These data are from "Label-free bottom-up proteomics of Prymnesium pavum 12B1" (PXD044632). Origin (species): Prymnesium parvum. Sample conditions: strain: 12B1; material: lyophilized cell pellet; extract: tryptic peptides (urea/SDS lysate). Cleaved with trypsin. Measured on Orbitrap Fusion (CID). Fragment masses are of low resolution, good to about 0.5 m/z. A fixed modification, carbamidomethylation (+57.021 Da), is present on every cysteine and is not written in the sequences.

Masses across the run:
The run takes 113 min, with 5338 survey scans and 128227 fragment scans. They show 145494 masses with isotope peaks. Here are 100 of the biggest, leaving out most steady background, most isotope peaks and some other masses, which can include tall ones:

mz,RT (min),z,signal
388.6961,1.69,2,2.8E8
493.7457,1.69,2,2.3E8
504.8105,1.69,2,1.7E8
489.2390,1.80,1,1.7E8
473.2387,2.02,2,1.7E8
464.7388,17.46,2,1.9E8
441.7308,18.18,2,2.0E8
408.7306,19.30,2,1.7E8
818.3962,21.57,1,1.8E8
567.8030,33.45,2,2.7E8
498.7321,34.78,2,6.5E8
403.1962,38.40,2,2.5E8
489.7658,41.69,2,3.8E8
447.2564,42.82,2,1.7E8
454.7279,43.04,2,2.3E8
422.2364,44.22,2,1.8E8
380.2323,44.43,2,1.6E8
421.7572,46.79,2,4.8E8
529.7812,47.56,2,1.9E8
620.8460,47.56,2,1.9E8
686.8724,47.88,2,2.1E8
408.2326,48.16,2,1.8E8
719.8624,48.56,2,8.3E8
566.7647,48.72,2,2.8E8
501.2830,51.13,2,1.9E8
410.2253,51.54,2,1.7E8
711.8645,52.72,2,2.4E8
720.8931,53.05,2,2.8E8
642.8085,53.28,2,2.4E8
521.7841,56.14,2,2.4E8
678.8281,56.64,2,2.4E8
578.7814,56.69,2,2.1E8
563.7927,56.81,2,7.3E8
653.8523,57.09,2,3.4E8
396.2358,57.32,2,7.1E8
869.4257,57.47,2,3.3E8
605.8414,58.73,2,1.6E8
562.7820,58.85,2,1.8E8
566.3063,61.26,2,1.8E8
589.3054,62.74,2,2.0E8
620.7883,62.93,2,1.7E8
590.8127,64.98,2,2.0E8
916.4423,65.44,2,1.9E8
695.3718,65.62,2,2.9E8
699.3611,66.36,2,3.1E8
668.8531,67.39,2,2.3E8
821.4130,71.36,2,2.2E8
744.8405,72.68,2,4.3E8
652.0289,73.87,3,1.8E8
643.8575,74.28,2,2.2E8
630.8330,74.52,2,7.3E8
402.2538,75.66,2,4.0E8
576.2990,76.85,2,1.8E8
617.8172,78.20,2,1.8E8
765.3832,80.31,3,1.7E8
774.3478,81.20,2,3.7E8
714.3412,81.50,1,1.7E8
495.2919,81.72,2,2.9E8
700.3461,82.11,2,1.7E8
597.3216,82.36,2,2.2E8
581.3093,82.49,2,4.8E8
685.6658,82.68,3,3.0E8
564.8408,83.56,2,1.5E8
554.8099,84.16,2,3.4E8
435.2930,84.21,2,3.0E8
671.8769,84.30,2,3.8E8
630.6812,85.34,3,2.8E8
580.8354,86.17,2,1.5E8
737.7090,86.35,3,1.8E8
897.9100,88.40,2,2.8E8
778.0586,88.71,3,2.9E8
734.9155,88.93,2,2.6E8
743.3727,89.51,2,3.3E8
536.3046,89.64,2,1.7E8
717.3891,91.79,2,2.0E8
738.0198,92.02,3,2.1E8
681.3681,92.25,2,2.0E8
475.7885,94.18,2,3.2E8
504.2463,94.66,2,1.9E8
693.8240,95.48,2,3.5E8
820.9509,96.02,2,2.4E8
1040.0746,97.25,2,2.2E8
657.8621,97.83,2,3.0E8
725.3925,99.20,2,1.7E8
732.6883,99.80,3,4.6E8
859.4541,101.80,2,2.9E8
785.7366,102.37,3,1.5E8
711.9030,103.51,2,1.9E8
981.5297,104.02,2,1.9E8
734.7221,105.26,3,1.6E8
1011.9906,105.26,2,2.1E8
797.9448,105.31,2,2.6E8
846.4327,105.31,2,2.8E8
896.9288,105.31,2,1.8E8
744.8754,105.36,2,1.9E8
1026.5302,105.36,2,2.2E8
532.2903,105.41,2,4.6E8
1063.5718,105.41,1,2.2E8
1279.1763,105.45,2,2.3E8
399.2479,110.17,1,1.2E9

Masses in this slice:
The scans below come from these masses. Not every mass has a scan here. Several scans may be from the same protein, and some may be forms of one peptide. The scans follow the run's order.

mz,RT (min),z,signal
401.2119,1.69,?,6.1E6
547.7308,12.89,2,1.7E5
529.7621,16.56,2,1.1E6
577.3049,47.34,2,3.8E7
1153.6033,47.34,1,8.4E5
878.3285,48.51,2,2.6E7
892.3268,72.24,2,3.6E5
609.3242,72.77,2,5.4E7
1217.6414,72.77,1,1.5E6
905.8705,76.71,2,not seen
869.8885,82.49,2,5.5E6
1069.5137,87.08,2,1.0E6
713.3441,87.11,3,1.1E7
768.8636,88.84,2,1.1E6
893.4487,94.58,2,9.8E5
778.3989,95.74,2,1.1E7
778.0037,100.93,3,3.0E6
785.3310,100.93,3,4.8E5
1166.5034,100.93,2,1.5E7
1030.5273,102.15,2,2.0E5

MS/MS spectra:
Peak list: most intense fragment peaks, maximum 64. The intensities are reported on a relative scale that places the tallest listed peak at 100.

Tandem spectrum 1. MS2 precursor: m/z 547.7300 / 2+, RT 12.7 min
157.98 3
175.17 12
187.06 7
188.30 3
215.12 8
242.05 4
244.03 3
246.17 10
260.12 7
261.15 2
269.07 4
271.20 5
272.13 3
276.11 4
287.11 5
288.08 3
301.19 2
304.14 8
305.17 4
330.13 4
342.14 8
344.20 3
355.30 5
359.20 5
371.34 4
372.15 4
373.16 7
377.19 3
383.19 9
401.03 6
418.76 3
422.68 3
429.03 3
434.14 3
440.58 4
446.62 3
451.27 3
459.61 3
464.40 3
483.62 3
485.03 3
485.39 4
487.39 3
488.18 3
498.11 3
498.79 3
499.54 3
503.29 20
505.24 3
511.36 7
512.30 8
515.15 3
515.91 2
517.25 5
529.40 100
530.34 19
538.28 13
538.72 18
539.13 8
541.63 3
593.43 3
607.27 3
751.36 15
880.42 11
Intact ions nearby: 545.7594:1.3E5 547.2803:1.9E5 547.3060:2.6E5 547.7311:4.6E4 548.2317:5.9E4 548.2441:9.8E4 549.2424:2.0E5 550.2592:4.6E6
Fragment matches:
* 175.17 = y1 +R
* 276.11 = y2 +T
* 607.27 = y5 +DTD
* 304.14 = y5++
* 751.36 = y7 +GS
* 880.42 = y8 +E
* 215.12 = b2 +DV
* 344.20 = b3 +E
* 488.18 = b5 +GS
* 383.19 = b4-H2O
* 187.06 = a2
* 538.72 = precursor-H2O++
Proposed peptide: DVEGSDTDTR [99%]
Protein: Importin N-terminal domain-containing protein (AB1Y20_005401, A0AB34J412)

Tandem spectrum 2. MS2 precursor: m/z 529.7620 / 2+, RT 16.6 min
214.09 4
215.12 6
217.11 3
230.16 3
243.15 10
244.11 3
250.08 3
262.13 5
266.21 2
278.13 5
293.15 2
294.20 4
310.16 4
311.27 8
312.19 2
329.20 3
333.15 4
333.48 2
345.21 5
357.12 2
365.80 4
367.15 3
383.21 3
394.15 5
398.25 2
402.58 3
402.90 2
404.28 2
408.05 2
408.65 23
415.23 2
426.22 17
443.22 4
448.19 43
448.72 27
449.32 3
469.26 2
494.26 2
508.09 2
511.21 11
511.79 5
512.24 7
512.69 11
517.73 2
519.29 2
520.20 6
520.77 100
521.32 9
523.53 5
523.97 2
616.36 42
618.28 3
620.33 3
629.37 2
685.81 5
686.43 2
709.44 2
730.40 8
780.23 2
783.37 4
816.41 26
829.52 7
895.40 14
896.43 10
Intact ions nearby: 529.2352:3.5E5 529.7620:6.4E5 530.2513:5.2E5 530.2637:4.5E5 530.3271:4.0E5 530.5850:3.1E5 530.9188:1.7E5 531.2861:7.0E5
Fragment matches:
* 262.13 = y2 +SR
* 333.15 = y3 +A
* 404.28 = y4 +A
* 616.36 = y6 +PD
* 730.40 = y7 +N
* 829.52 = y8 +V
* 230.16 = b2 +QT
* 329.20 = b3 +V
* 443.22 = b4 +N
* 311.27 = b3-H2O
* 426.22 = b4-NH3
* 709.44 = b7-NH3
* 520.77 = precursor-H2O++
Proposed peptide: QTVNPDAASR [99%]
Protein: Importin N-terminal domain-containing protein (AB1Y20_005401, A0AB34J412)

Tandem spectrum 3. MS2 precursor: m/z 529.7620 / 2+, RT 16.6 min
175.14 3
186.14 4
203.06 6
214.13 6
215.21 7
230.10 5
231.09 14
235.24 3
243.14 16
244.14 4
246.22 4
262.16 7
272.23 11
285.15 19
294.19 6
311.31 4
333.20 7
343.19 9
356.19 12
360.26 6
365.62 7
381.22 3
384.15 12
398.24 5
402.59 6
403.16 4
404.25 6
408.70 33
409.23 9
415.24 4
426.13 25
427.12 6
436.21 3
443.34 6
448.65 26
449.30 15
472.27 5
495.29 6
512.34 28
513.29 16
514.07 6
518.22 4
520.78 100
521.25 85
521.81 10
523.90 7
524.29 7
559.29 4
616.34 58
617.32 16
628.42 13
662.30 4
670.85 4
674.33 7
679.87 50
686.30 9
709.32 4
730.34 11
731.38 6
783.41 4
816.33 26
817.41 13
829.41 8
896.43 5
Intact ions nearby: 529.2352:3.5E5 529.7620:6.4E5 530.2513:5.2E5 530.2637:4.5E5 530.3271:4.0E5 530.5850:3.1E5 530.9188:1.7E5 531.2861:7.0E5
The same precursor as scan 2 and at about the same time. Shared peaks include that scan's b2, b4, y2, y3, y4, y6, y7 and y8.
Fragment matches:
* 175.14 = y1 +R
* 262.16 = y2 +S
* 333.20 = y3 +A
* 404.25 = y4 +A
* 616.34 = y6 +PD
* 730.34 = y7 +N
* 829.41 = y8 +V
* 230.10 = b2 +QT
* 443.34 = b4 +VN
* 311.31 = b3-H2O
* 426.13 = b4-NH3
* 709.32 = b7-NH3
* 520.78 = precursor-H2O++
* 427.12 = b4-NH3 isotope
* 617.32 = y6 isotope
* 731.38 = y7 isotope
Proposed peptide: QTVNPDAASR [99%]
Protein: Importin N-terminal domain-containing protein (AB1Y20_005401, A0AB34J412)

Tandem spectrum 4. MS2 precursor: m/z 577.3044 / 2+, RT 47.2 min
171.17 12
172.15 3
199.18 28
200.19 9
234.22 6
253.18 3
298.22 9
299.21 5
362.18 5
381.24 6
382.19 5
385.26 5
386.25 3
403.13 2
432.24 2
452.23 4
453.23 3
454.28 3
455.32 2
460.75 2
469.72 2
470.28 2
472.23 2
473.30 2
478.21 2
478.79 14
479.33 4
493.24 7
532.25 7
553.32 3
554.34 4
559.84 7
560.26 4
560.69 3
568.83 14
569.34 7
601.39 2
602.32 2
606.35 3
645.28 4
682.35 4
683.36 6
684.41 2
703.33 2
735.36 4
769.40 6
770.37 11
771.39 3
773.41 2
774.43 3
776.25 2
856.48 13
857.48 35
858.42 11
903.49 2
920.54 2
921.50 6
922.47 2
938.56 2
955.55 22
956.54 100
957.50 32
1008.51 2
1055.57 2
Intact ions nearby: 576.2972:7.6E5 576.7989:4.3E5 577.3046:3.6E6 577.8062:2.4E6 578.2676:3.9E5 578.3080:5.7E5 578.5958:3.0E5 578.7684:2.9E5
Fragment matches:
* 234.22 = y2 +SK
* 381.24 = y3 +F
* 452.23 = y4 +A
* 553.32 = y5 +T
* 682.35 = y6 +E
* 769.40 = y7 +S
* 856.48 = y8 +S
* 955.55 = y9 +V
* 199.18 = b2 +VV
* 298.22 = b3 +V
* 385.26 = b4 +S
* 472.23 = b5 +S
* 601.39 = b6 +E
* 773.41 = b8 +TA
* 920.54 = b9 +F
* 938.56 = y9-NH3
* 171.17 = a2
Proposed peptide: VVVSSETAFSK [99%]
Protein: Large ribosomal subunit protein eL22 (AB1Y20_017734, A0AB34JNE2)

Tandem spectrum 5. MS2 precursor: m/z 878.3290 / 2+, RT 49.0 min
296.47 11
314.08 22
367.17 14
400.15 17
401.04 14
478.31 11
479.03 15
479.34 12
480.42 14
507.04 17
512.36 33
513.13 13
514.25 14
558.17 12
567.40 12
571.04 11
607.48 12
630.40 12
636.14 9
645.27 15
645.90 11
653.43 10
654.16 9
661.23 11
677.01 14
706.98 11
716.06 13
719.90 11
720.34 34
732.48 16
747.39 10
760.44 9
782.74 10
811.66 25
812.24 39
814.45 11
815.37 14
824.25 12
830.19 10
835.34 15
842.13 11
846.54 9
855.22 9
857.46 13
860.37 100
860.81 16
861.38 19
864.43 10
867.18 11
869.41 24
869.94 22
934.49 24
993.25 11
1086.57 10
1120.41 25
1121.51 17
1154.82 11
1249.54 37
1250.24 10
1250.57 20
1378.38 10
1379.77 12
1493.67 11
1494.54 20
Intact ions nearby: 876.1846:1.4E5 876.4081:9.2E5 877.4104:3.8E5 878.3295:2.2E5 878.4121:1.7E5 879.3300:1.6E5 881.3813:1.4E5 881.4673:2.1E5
Fragment matches:
* 507.04 = y4
* 636.14 = y5 +E
* 934.49 = b7
* 1120.41 = b9 +DA
* 1249.54 = b10 +E
* 1378.38 = b11 +E
* 1493.67 = b12 +D
* 812.24 = b13++ +E
* 869.41 = precursor-H2O++
* 1121.51 = b9 isotope
Proposed peptide: YYNIHDQDAEEDED [99%]
Protein: Large ribosomal subunit protein eL22 (AB1Y20_017734, A0AB34JNE2)

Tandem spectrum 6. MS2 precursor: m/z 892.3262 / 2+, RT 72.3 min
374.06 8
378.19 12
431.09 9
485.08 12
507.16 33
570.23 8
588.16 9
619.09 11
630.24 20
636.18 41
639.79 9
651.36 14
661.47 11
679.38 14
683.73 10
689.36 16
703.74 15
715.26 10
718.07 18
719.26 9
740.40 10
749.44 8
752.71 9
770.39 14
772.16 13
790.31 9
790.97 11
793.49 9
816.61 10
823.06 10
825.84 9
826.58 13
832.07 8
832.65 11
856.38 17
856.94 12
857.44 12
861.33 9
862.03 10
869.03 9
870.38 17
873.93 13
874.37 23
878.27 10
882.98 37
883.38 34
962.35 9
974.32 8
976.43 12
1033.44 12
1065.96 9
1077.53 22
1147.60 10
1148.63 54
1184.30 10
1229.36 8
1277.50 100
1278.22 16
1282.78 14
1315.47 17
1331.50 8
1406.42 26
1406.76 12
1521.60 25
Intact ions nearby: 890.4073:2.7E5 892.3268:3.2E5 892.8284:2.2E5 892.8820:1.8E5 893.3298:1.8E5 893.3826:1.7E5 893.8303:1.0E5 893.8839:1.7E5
Compared with scan 5, this peptide measures about 27.99 Da heavier. Recurring here: scan 5's y4 and y5. Shifted by that mass: that scan's b7 to 962.35, b9 to 1148.63, b10 to 1277.50, b11 to 1406.42, b12 to 1521.60.
Fragment matches:
* 378.19 = y3 +DED
* 507.16 = y4 +E
* 636.18 = y5 +E
* 1315.47 = y11
* 715.26 = y12++ +N
* 962.35 = b7
* 1077.53 = b8 +D
* 1148.63 = b9 +A
* 1277.50 = b10 +E
* 1406.42 = b11 +E
* 1521.60 = b12 +D
* 825.84 = b13++ +E
* 882.98 = precursor-H2O++
Proposed peptide: [Formyl]-YYNIHDQDAEEDED [85%]; or another sequence or form [15%]
Protein: Large ribosomal subunit protein eL22 (AB1Y20_017734, A0AB34JNE2)

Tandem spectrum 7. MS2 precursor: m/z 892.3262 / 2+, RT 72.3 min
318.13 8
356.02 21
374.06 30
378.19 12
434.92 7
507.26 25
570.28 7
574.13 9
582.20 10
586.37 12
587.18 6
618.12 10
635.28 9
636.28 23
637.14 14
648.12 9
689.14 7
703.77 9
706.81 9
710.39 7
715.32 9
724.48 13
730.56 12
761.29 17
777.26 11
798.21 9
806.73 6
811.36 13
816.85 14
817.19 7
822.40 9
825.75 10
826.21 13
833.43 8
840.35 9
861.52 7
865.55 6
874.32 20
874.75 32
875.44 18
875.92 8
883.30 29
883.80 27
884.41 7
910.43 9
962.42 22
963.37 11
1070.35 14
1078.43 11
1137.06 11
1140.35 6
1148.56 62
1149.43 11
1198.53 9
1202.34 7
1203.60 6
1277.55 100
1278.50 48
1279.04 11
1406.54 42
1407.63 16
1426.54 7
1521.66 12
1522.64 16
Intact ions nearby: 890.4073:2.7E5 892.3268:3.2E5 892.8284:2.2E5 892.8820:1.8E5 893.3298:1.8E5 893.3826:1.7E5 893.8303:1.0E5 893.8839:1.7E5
The same precursor as scan 6 and at about the same time. Shared peaks include scan 6's b9, b10, b11, b12, y3, y4, y5 and y12++.
Fragment matches:
* 378.19 = y3 +DED
* 507.26 = y4 +E
* 636.28 = y5 +E
* 822.40 = y7 +DA
* 1202.34 = y10 +HDQ
* 715.32 = y12++ +NI
* 582.20 = b4
* 962.42 = b7 +HDQ
* 1148.56 = b9 +DA
* 1277.55 = b10 +E
* 1406.54 = b11 +E
* 1521.66 = b12 +D
* 883.30 = precursor-H2O++
* 963.37 = b7 isotope
* 1149.43 = b9 isotope
* 1278.50 = b10 isotope
* 1407.63 = b11 isotope
Proposed peptide: [Formyl]-YYNIHDQDAEEDED [85%]; or another sequence or form [15%]
Protein: Large ribosomal subunit protein eL22 (AB1Y20_017734, A0AB34JNE2)

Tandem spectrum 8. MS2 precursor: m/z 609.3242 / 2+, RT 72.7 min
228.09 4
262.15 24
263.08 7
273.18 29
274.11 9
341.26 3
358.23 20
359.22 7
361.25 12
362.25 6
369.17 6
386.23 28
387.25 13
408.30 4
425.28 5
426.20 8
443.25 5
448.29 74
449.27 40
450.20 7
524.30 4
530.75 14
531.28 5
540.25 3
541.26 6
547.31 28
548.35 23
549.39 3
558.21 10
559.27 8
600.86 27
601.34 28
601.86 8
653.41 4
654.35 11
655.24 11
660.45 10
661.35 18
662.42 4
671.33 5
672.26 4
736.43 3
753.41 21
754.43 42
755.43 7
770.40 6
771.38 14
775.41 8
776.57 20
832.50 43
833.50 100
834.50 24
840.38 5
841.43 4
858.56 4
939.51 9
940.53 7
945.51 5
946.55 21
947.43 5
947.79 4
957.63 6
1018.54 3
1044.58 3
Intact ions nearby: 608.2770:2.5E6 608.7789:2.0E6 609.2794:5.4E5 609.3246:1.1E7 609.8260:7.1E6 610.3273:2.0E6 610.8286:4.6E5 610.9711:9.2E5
Fragment matches:
* 262.15 = y2 +SR
* 361.25 = y3 +V
* 448.29 = y4 +S
* 547.31 = y5 +V
* 660.45 = y6 +L
* 775.41 = y7 +D
* 832.50 = y8 +G
* 945.51 = y9 +L
* 273.18 = b3 +TGN
* 386.23 = b4 +L
* 443.25 = b5 +G
* 558.21 = b6 +D
* 671.33 = b7 +L
* 770.40 = b8 +V
* 369.17 = b4-NH3
* 425.28 = b5-H2O
* 426.20 = b5-NH3
* 540.25 = b6-H2O
* 541.26 = b6-NH3
* 653.41 = b7-H2O
* 654.35 = b7-NH3
* 753.41 = b8-NH3
* 840.38 = b9-NH3
* 939.51 = b10-NH3
* 358.23 = a4
* 940.53 = b10-NH3 isotope
Proposed peptide: TGNLGDLVSVSR [99%]
Protein: Large ribosomal subunit protein eL22 (AB1Y20_017734, A0AB34JNE2)

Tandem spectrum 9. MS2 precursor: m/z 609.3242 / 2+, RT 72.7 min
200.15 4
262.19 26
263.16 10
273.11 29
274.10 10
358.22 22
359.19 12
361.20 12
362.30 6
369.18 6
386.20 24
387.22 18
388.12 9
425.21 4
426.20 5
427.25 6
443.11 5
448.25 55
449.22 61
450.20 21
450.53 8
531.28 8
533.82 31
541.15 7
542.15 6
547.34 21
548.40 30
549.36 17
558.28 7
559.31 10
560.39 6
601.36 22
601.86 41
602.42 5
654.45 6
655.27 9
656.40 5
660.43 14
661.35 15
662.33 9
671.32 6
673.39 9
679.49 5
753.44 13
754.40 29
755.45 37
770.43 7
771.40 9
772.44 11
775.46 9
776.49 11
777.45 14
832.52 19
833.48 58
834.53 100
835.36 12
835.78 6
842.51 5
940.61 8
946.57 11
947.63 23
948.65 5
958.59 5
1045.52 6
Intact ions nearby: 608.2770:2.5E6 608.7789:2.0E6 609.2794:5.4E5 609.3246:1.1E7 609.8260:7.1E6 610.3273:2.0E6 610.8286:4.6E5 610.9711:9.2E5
The same precursor as scan 8 and at about the same time. Recurring here: that scan's b8, y2, y3, y4, y5, y6, y7 and y8.
Fragment matches:
* 262.19 = y2 +SR
* 361.20 = y3 +V
* 448.25 = y4 +S
* 547.34 = y5 +V
* 660.43 = y6 +L
* 775.46 = y7 +D
* 832.52 = y8 +G
* 273.11 = b3 +TGN
* 386.20 = b4 +L
* 443.11 = b5 +G
* 558.28 = b6 +D
* 671.32 = b7 +L
* 770.43 = b8 +V
* 369.18 = b4-NH3
* 425.21 = b5-H2O
* 426.20 = b5-NH3
* 541.15 = b6-NH3
* 654.45 = b7-NH3
* 753.44 = b8-NH3
* 358.22 = a4
Proposed peptide: TGNLGDLVSVSR [99%]
Protein: Large ribosomal subunit protein eL22 (AB1Y20_017734, A0AB34JNE2)

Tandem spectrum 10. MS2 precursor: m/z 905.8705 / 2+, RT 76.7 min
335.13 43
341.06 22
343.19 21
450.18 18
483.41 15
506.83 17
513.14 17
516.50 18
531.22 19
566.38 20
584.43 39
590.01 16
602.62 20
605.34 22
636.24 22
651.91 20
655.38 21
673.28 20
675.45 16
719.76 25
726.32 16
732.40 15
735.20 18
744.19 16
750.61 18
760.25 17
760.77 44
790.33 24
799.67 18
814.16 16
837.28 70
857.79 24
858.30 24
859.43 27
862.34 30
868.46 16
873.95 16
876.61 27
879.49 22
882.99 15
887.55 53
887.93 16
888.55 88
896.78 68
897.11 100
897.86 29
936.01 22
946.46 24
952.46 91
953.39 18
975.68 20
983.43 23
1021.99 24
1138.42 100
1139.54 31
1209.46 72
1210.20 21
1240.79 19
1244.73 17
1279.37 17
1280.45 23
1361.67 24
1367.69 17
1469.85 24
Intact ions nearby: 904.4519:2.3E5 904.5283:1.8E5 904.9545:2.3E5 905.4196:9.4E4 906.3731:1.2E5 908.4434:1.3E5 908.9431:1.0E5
Fragment matches:
* 335.13 = y2 +CR
* 450.18 = y3 +D
* 636.24 = y4 +W
* 837.28 = y6 +SN
* 952.46 = y7 +D
* 1138.42 = y8 +W
* 1209.46 = y9 +A
* 605.34 = y9++
* 1280.45 = y10 +A
* 343.19 = b4
* 531.22 = b6 +TS
* 673.28 = b8 +AA
* 859.43 = b9 +W
* 1361.67 = b13
* 513.14 = b6-H2O
* 655.38 = b8-H2O
* 946.46 = a10
* 897.11 = precursor-H2O++
* 953.39 = y7 isotope
* 1139.54 = y8 isotope
Proposed peptide: AAEATSAAWDSNWDCR [99%]
Protein: Serine/threonine-protein phosphatase PGAM5, mitochondrial (AB1Y20_008885, A0AB34IRS3)

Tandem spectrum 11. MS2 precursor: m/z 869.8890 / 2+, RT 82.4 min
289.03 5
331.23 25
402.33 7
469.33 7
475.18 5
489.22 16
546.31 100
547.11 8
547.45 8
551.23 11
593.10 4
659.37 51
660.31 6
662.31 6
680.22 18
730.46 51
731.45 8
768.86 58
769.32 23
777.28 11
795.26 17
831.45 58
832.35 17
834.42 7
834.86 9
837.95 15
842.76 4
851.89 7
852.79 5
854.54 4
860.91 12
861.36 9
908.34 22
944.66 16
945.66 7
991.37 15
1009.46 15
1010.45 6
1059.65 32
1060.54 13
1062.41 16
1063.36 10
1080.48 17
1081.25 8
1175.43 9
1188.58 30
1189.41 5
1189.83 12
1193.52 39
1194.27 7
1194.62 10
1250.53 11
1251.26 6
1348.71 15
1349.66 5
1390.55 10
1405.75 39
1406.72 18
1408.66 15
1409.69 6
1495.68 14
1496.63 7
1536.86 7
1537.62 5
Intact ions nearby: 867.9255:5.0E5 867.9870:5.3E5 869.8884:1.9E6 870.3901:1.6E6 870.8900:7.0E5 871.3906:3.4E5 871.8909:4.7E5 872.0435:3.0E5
Fragment matches: none
Proposed peptide: unassigned

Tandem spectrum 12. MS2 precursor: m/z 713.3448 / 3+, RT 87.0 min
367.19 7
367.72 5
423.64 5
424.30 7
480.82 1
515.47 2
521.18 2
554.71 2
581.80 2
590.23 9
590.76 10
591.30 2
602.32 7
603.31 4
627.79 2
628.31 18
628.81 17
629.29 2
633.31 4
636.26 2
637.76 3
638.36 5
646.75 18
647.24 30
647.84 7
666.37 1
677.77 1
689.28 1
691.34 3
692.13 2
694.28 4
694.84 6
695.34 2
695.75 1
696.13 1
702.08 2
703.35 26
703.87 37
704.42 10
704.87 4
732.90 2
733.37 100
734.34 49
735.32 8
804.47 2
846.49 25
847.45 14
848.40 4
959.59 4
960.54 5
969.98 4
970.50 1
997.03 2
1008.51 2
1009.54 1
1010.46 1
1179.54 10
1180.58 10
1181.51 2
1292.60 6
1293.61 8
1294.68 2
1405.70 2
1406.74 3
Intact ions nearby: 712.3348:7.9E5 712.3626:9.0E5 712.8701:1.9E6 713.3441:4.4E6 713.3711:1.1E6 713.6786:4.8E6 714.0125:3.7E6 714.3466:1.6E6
Fragment matches:
* 733.37 = y7
* 367.19 = y7++
* 846.49 = y8 +L
* 959.59 = y9 +I
* 602.32 = b6
* 1179.54 = b11
* 590.76 = b11++
* 1292.60 = b12 +I
* 647.24 = b12++
* 1405.70 = b13 +L
* 703.35 = b13++
* 628.81 = y12-H2O++
* 960.54 = y18-H2O++
* 694.28 = b13-H2O++
* 734.34 = y7 isotope
* 847.45 = y8 isotope
Proposed peptide: SLESGKFDEDAILPDGSVMK [90%]
Protein: Enoyl-[acyl-carrier-protein] reductase (NADH) (AB1Y20_005054, A0AB34J283)

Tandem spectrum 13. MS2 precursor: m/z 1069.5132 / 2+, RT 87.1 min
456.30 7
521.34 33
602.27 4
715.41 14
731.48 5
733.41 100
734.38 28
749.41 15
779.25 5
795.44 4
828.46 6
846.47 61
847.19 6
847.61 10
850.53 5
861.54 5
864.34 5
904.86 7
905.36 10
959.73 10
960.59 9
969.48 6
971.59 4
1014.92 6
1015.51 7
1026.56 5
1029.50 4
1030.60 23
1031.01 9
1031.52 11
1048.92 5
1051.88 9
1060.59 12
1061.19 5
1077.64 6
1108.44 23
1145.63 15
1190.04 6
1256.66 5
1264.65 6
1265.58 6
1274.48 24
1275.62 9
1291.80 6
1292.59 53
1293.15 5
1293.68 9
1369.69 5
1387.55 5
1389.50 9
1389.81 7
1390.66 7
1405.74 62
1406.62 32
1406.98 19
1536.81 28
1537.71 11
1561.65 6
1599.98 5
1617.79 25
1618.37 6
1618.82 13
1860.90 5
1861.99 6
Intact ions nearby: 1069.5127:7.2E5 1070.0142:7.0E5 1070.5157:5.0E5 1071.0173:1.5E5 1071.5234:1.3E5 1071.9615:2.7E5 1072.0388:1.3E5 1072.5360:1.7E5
The same neutral mass as scan 12, at another charge and at about the same time. Shared peaks include that scan's b6, b12, b13, y7, y8 and y9.
Fragment matches:
* 521.34 = y5
* 733.41 = y7 +PD
* 846.47 = y8 +L
* 959.73 = y9 +I
* 1030.60 = y10 +A
* 1145.63 = y11 +D
* 1389.50 = y13 +DE
* 1536.81 = y14 +F
* 861.54 = y16++ +GK
* 905.36 = y17++ +S
* 969.48 = y18++ +E
* 602.27 = b6
* 749.41 = b7 +F
* 864.34 = b8 +D
* 1108.44 = b10 +ED
* 1292.59 = b12 +AI
* 1405.74 = b13 +L
* 1617.79 = b15 +PD
* 1860.90 = b18 +GSV
* 715.41 = y7-H2O
* 828.46 = y8-H2O
* 1256.66 = y12-H2O
* 456.30 = b5-H2O
* 731.48 = b7-H2O
* 1264.65 = a12
* 1274.48 = y12 or b12-H2O
* 1060.59 = precursor-H2O++
* 734.38 = y7 isotope
* 1406.62 = b13 isotope
* 1537.71 = y14 isotope
* 1861.99 = b18 isotope
Proposed peptide: SLESGKFDEDAILPDGSVMK [99%]
Protein: Enoyl-[acyl-carrier-protein] reductase (NADH) (AB1Y20_005054, A0AB34J283)

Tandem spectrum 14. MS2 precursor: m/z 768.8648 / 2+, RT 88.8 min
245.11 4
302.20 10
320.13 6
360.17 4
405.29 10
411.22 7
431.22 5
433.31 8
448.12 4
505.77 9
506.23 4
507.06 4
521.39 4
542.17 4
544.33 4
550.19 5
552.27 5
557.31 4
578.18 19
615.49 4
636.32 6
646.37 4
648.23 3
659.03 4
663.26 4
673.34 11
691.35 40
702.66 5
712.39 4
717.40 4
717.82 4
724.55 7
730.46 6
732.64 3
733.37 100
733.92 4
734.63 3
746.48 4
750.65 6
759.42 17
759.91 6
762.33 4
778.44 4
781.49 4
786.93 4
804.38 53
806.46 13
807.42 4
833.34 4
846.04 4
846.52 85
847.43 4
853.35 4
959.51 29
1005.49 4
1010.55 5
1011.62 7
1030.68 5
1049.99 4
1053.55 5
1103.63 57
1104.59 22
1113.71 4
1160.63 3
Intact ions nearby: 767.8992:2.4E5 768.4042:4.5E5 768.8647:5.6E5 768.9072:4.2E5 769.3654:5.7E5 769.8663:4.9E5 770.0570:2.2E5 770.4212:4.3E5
Relative to scan 13, this peptide measures about 601.30 Da lighter. The peaks in common include scan 13's y5, y7, y8, y9 and y10. Moved by the same mass: scan 13's b12 to 691.35 (b6 here), b13 to 804.38 (b7 here).
Fragment matches:
* 521.39 = y5
* 636.32 = y6 +D
* 733.37 = y7 +P
* 846.52 = y8 +L
* 959.51 = y9 +I
* 1030.68 = y10 +A
* 578.18 = b5
* 691.35 = b6 +I
* 804.38 = b7 +L
* 1160.63 = b11
* 360.17 = y3-NH3
* 245.11 = b2-H2O
* 673.34 = b6-H2O
* 550.19 = a5
* 663.26 = a6
* 759.91 = precursor-H2O++
* 847.43 = y8 isotope
Proposed peptide: FDEDAILPDGSVMK [99%]
Protein: Enoyl-[acyl-carrier-protein] reductase (NADH) (AB1Y20_005054, A0AB34J283)

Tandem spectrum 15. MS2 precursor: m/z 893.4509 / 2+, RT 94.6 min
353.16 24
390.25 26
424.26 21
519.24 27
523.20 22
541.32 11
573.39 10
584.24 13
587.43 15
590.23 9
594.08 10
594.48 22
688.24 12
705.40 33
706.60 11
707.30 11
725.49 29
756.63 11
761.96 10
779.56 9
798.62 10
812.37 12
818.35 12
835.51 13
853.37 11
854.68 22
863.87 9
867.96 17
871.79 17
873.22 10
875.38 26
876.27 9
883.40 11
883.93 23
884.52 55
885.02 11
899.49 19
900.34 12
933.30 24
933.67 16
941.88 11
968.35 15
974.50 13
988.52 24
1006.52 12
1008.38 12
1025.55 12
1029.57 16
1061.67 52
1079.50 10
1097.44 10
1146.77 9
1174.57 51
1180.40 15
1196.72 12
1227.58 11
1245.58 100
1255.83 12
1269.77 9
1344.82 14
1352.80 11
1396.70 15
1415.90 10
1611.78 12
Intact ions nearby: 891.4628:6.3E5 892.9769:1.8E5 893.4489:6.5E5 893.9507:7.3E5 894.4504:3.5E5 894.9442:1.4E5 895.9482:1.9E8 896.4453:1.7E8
Fragment matches:
* 390.25 = y3 +SQR
* 519.24 = y4 +E
* 590.23 = y5 +A
* 705.40 = y6 +D
* 818.35 = y7 +L
* 933.30 = y8 +D
* 1061.67 = y9 +Q
* 1174.57 = y10 +L
* 1245.58 = y11 +A
* 1344.82 = y12 +V
* 1415.90 = y13 +A
* 541.32 = b5
* 725.49 = b7 +AL
* 853.37 = b8 +Q
* 968.35 = b9 +D
* 1196.72 = b11 +LD
* 1396.70 = b13 +AE
* 1611.78 = b15 +SQ
* 688.24 = y6-NH3
* 1227.58 = y11-H2O
* 353.16 = b3-H2O
* 424.26 = b4-H2O
* 523.20 = b5-H2O
* 594.48 = b6-H2O
* 707.30 = b7-H2O
* 835.51 = b8-H2O
* 584.24 = a6
* 884.52 = precursor-H2O++
* 706.60 = y6 isotope
Proposed peptide: EQLAVALQDLDAESQR [99%]
Protein: Peptidylprolyl isomerase (AB1Y20_016805, A0AB34IAT0)

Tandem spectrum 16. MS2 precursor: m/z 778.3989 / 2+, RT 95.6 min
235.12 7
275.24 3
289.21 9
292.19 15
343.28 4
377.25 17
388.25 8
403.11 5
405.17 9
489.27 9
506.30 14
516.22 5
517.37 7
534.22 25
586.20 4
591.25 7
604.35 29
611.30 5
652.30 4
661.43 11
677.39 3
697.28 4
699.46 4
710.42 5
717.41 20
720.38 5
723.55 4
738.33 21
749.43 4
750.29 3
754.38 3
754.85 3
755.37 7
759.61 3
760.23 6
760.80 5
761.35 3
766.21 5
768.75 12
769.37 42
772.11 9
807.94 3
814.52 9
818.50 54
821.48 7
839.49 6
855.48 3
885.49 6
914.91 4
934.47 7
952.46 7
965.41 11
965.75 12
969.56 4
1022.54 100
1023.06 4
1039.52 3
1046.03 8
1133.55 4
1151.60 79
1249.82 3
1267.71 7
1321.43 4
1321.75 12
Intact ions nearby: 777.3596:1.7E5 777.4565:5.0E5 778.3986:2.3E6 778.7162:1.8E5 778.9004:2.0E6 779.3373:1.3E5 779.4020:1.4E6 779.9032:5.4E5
Fragment matches:
* 289.21 = y3 +AAK
* 388.25 = y4 +V
* 517.37 = y5 +E
* 604.35 = y6 +S
* 717.41 = y7 +I
* 818.50 = y8 +T
* 965.41 = y9 +F
* 1022.54 = y10 +G
* 1151.60 = y11 +E
* 1321.75 = y13 +GL
* 661.43 = y13++
* 235.12 = b2 +YA
* 292.19 = b3 +G
* 405.17 = b4 +L
* 534.22 = b5 +E
* 591.25 = b6 +G
* 738.33 = b7 +F
* 839.49 = b8 +T
* 952.46 = b9 +I
* 1039.52 = b10 +S
* 1267.71 = b12 +EV
* 699.46 = y7-H2O
* 1133.55 = y11-H2O
* 516.22 = b5-H2O
* 720.38 = b7-H2O
* 821.48 = b8-H2O
* 934.47 = b9-H2O
* 377.25 = a4
* 506.30 = a5
* 710.42 = a7
* 769.37 = precursor-H2O++
Proposed peptide: YAGLEGFTISEVAAK [99%]
Protein: Enoyl-[acyl-carrier-protein] reductase (NADH) (AB1Y20_005054, A0AB34J283)

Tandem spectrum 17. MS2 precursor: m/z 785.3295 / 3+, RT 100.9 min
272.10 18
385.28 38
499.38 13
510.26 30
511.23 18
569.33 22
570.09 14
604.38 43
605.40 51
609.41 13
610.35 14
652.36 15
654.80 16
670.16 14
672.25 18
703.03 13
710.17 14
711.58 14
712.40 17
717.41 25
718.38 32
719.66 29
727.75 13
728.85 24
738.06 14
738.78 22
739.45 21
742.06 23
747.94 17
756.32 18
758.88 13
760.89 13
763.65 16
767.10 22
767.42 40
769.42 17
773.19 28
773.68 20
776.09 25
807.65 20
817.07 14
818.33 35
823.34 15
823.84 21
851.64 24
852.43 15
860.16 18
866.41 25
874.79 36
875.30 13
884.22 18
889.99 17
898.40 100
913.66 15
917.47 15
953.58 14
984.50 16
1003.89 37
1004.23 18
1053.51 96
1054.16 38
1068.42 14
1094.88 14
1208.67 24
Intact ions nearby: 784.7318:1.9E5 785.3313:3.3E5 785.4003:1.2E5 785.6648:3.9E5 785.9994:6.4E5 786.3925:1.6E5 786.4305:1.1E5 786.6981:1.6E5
Fragment matches: none
Proposed peptide: no reliable match

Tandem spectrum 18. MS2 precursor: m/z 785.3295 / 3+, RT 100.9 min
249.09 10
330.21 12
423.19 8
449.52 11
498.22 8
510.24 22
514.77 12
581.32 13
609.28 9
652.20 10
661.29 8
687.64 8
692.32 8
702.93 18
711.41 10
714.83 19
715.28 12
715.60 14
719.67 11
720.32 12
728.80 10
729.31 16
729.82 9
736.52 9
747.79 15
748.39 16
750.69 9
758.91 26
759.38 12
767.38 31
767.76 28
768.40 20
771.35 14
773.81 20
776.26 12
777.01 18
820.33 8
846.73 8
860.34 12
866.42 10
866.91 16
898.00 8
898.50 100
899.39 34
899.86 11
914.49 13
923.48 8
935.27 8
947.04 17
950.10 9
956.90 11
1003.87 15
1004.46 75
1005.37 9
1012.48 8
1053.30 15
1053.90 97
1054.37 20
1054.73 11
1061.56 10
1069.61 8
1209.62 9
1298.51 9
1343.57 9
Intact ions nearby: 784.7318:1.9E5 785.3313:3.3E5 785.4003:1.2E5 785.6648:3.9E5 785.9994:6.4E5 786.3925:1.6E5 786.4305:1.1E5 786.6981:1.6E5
Fragment matches:
* 423.19 = y3 +FEK
* 510.24 = y4 +S
* 581.32 = y5 +A
* 652.20 = y6 +A
* 767.38 = y7 +D
* 898.50 = y8 +M
* 1298.51 = y12
* 747.79 = y14++ +PV
* 935.27 = y17++ +CSQ
* 1003.87 = y18++ +D[Cation:Na]
* 1053.90 = y19++ +V
* 249.09 = b2 +FT
* 860.34 = b7
* 1343.57 = b12
* 728.80 = b13++ +I
* 330.21 = b3-H2O
* 899.39 = y8 isotope
Proposed peptide: FTVDCSQPVDDGIMDAASFEK with a sodium ion in place of a proton (+21.982 Da) (unlocalised) [90%]
Protein: Large ribosomal subunit protein eL22 (AB1Y20_017734, A0AB34JNE2)

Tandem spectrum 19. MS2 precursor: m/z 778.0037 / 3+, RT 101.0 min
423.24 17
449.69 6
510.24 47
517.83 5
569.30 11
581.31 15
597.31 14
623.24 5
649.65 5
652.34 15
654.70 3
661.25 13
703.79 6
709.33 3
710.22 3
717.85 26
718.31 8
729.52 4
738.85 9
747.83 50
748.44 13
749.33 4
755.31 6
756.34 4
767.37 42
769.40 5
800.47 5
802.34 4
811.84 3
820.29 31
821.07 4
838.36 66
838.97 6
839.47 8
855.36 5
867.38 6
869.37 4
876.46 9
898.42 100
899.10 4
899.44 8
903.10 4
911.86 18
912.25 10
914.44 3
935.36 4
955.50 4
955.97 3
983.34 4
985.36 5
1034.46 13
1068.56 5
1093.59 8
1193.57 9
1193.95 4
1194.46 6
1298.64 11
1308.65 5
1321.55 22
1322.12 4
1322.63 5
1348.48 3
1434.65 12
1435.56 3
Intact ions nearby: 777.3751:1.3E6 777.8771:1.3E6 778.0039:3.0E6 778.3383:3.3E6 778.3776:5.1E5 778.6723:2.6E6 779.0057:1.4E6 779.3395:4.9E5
Relative to scan 18, the neutral mass is about 21.98 Da lighter. Recurring here: scan 18's y3, y4, y5, y6, y7, y8, y12 and y14++. Moved by the same mass, divided by the ion's charge: that scan's b7 to 838.36, b12 to 1321.55, b13++ to 717.85.
Fragment matches:
* 423.24 = y3 +FEK
* 510.24 = y4 +S
* 581.31 = y5 +A
* 652.34 = y6 +A
* 767.37 = y7 +D
* 898.42 = y8 +M
* 449.69 = y8++
* 1068.56 = y10 +GI
* 1298.64 = y12 +DD
* 747.83 = y14++ +PV
* 811.84 = y15++ +Q
* 855.36 = y16++ +S
* 623.24 = b5
* 838.36 = b7 +SQ
* 935.36 = b8 +P
* 1034.46 = b9 +V
* 1321.55 = b12 +DDG
* 661.25 = b12++
* 1434.65 = b13 +I
* 717.85 = b13++
* 876.46 = b16++ +MDA
* 911.86 = b17++ +A
* 955.50 = b18++ +S
* 738.85 = y14-H2O++
* 820.29 = b7-H2O
* 867.38 = b16-H2O++
* 1435.56 = b13 isotope
Proposed peptide: FTVDCSQPVDDGIMDAASFEK [99%]
Protein: Large ribosomal subunit protein eL22 (AB1Y20_017734, A0AB34JNE2)

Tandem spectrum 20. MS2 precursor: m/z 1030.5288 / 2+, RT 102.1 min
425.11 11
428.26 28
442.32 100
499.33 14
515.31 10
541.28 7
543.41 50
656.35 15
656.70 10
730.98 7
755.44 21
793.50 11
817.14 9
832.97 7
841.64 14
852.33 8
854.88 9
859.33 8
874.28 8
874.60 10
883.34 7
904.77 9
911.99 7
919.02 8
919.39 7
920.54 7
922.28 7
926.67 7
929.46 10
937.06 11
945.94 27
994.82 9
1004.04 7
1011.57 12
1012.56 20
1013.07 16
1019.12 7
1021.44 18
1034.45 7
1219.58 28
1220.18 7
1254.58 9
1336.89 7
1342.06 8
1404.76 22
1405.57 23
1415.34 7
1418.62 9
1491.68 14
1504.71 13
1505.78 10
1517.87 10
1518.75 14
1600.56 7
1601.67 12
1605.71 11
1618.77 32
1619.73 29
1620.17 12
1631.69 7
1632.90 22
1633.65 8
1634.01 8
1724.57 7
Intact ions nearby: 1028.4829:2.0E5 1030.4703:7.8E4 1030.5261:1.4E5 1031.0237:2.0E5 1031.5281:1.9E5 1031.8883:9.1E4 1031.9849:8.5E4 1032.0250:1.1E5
Fragment matches:
* 442.32 = y4
* 543.41 = y5 +T
* 656.35 = y6 +L
* 755.44 = y7 +V
* 883.34 = y8 +Q
* 1011.57 = y9 +Q
* 1254.58 = y11 +NE
* 1504.71 = y13 +SY
* 1632.90 = y14 +Q
* 817.14 = y14++
* 428.26 = b4
* 920.54 = b8
* 1404.76 = b12
* 1517.87 = b13 +L
* 1618.77 = b14 +T
* 1601.67 = b14-NH3
* 1405.57 = b12 isotope
* 1505.78 = y13 isotope
* 1619.73 = b14 isotope
Proposed peptide: GALWQSYNEQQVLTPLGR [99%]
Protein: Serine/threonine-protein phosphatase PGAM5, mitochondrial (AB1Y20_008885, A0AB34IRS3)

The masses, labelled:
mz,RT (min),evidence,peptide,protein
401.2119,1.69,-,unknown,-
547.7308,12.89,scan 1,DVEGSDTDTR,Importin N-terminal domain-containing protein (A0AB34J412)
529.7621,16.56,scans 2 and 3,QTVNPDAASR,Importin N-terminal domain-containing protein (A0AB34J412)
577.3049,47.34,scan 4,VVVSSETAFSK,Large ribosomal subunit protein eL22 (A0AB34JNE2)
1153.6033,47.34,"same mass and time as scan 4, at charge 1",VVVSSETAFSK,Large ribosomal subunit protein eL22 (A0AB34JNE2)
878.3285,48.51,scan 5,YYNIHDQDAEEDED,Large ribosomal subunit protein eL22 (A0AB34JNE2)
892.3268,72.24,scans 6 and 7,[Formyl]-YYNIHDQDAEEDED,Large ribosomal subunit protein eL22 (A0AB34JNE2)
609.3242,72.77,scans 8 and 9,TGNLGDLVSVSR,Large ribosomal subunit protein eL22 (A0AB34JNE2)
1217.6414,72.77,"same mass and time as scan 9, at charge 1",TGNLGDLVSVSR,Large ribosomal subunit protein eL22 (A0AB34JNE2)
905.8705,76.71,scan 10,AAEATSAAWDSNWDCR,"Serine/threonine-protein phosphatase PGAM5, mitochondrial (A0AB34IRS3)"
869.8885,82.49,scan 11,unknown,-
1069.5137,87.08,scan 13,SLESGKFDEDAILPDGSVMK,Enoyl-[acyl-carrier-protein] reductase (NADH) (A0AB34J283)
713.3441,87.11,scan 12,SLESGKFDEDAILPDGSVMK,Enoyl-[acyl-carrier-protein] reductase (NADH) (A0AB34J283)
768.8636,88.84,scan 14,FDEDAILPDGSVMK,Enoyl-[acyl-carrier-protein] reductase (NADH) (A0AB34J283)
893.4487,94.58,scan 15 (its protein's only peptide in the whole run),EQLAVALQDLDAESQR,Peptidylprolyl isomerase (A0AB34IAT0) (rests on one peptide)
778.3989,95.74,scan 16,YAGLEGFTISEVAAK,Enoyl-[acyl-carrier-protein] reductase (NADH) (A0AB34J283)
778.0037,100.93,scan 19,FTVDCSQPVDDGIMDAASFEK,Large ribosomal subunit protein eL22 (A0AB34JNE2)
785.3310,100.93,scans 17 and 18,FTVDCSQPVDDGIMDAASFEK with a sodium ion in place of a proton (+21.982 Da) (unlocalised),Large ribosomal subunit protein eL22 (A0AB34JNE2)
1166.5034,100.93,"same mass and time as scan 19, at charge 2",FTVDCSQPVDDGIMDAASFEK,Large ribosomal subunit protein eL22 (A0AB34JNE2)
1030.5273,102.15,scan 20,GALWQSYNEQQVLTPLGR,"Serine/threonine-protein phosphatase PGAM5, mitochondrial (A0AB34IRS3)"

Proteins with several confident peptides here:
- Scans 1, 2 and 3: 2 peptides of Importin N-terminal domain-containing protein (AB1Y20_005401, A0AB34J412). These scans cover residues 16-25 and 386-395 of its 1001 residues.
- Scans 4, 5, 6, 7, 8, 9, 18 and 19: 4 peptides of Large ribosomal subunit protein eL22 (AB1Y20_017734, A0AB34JNE2). These scans cover residues 19-39, 51-62, 67-77 and 111-124 of its 124 residues.
- Scans 10 and 20: 2 peptides of Serine/threonine-protein phosphatase PGAM5, mitochondrial (AB1Y20_008885, A0AB34IRS3). These scans cover residues 45-60 and 166-183 of its 371 residues.
- Scans 12, 13, 14 and 16: 3 peptides of Enoyl-[acyl-carrier-protein] reductase (NADH) (AB1Y20_005054, A0AB34J283). These scans cover residues 92-111 and 138-152 of its 347 residues.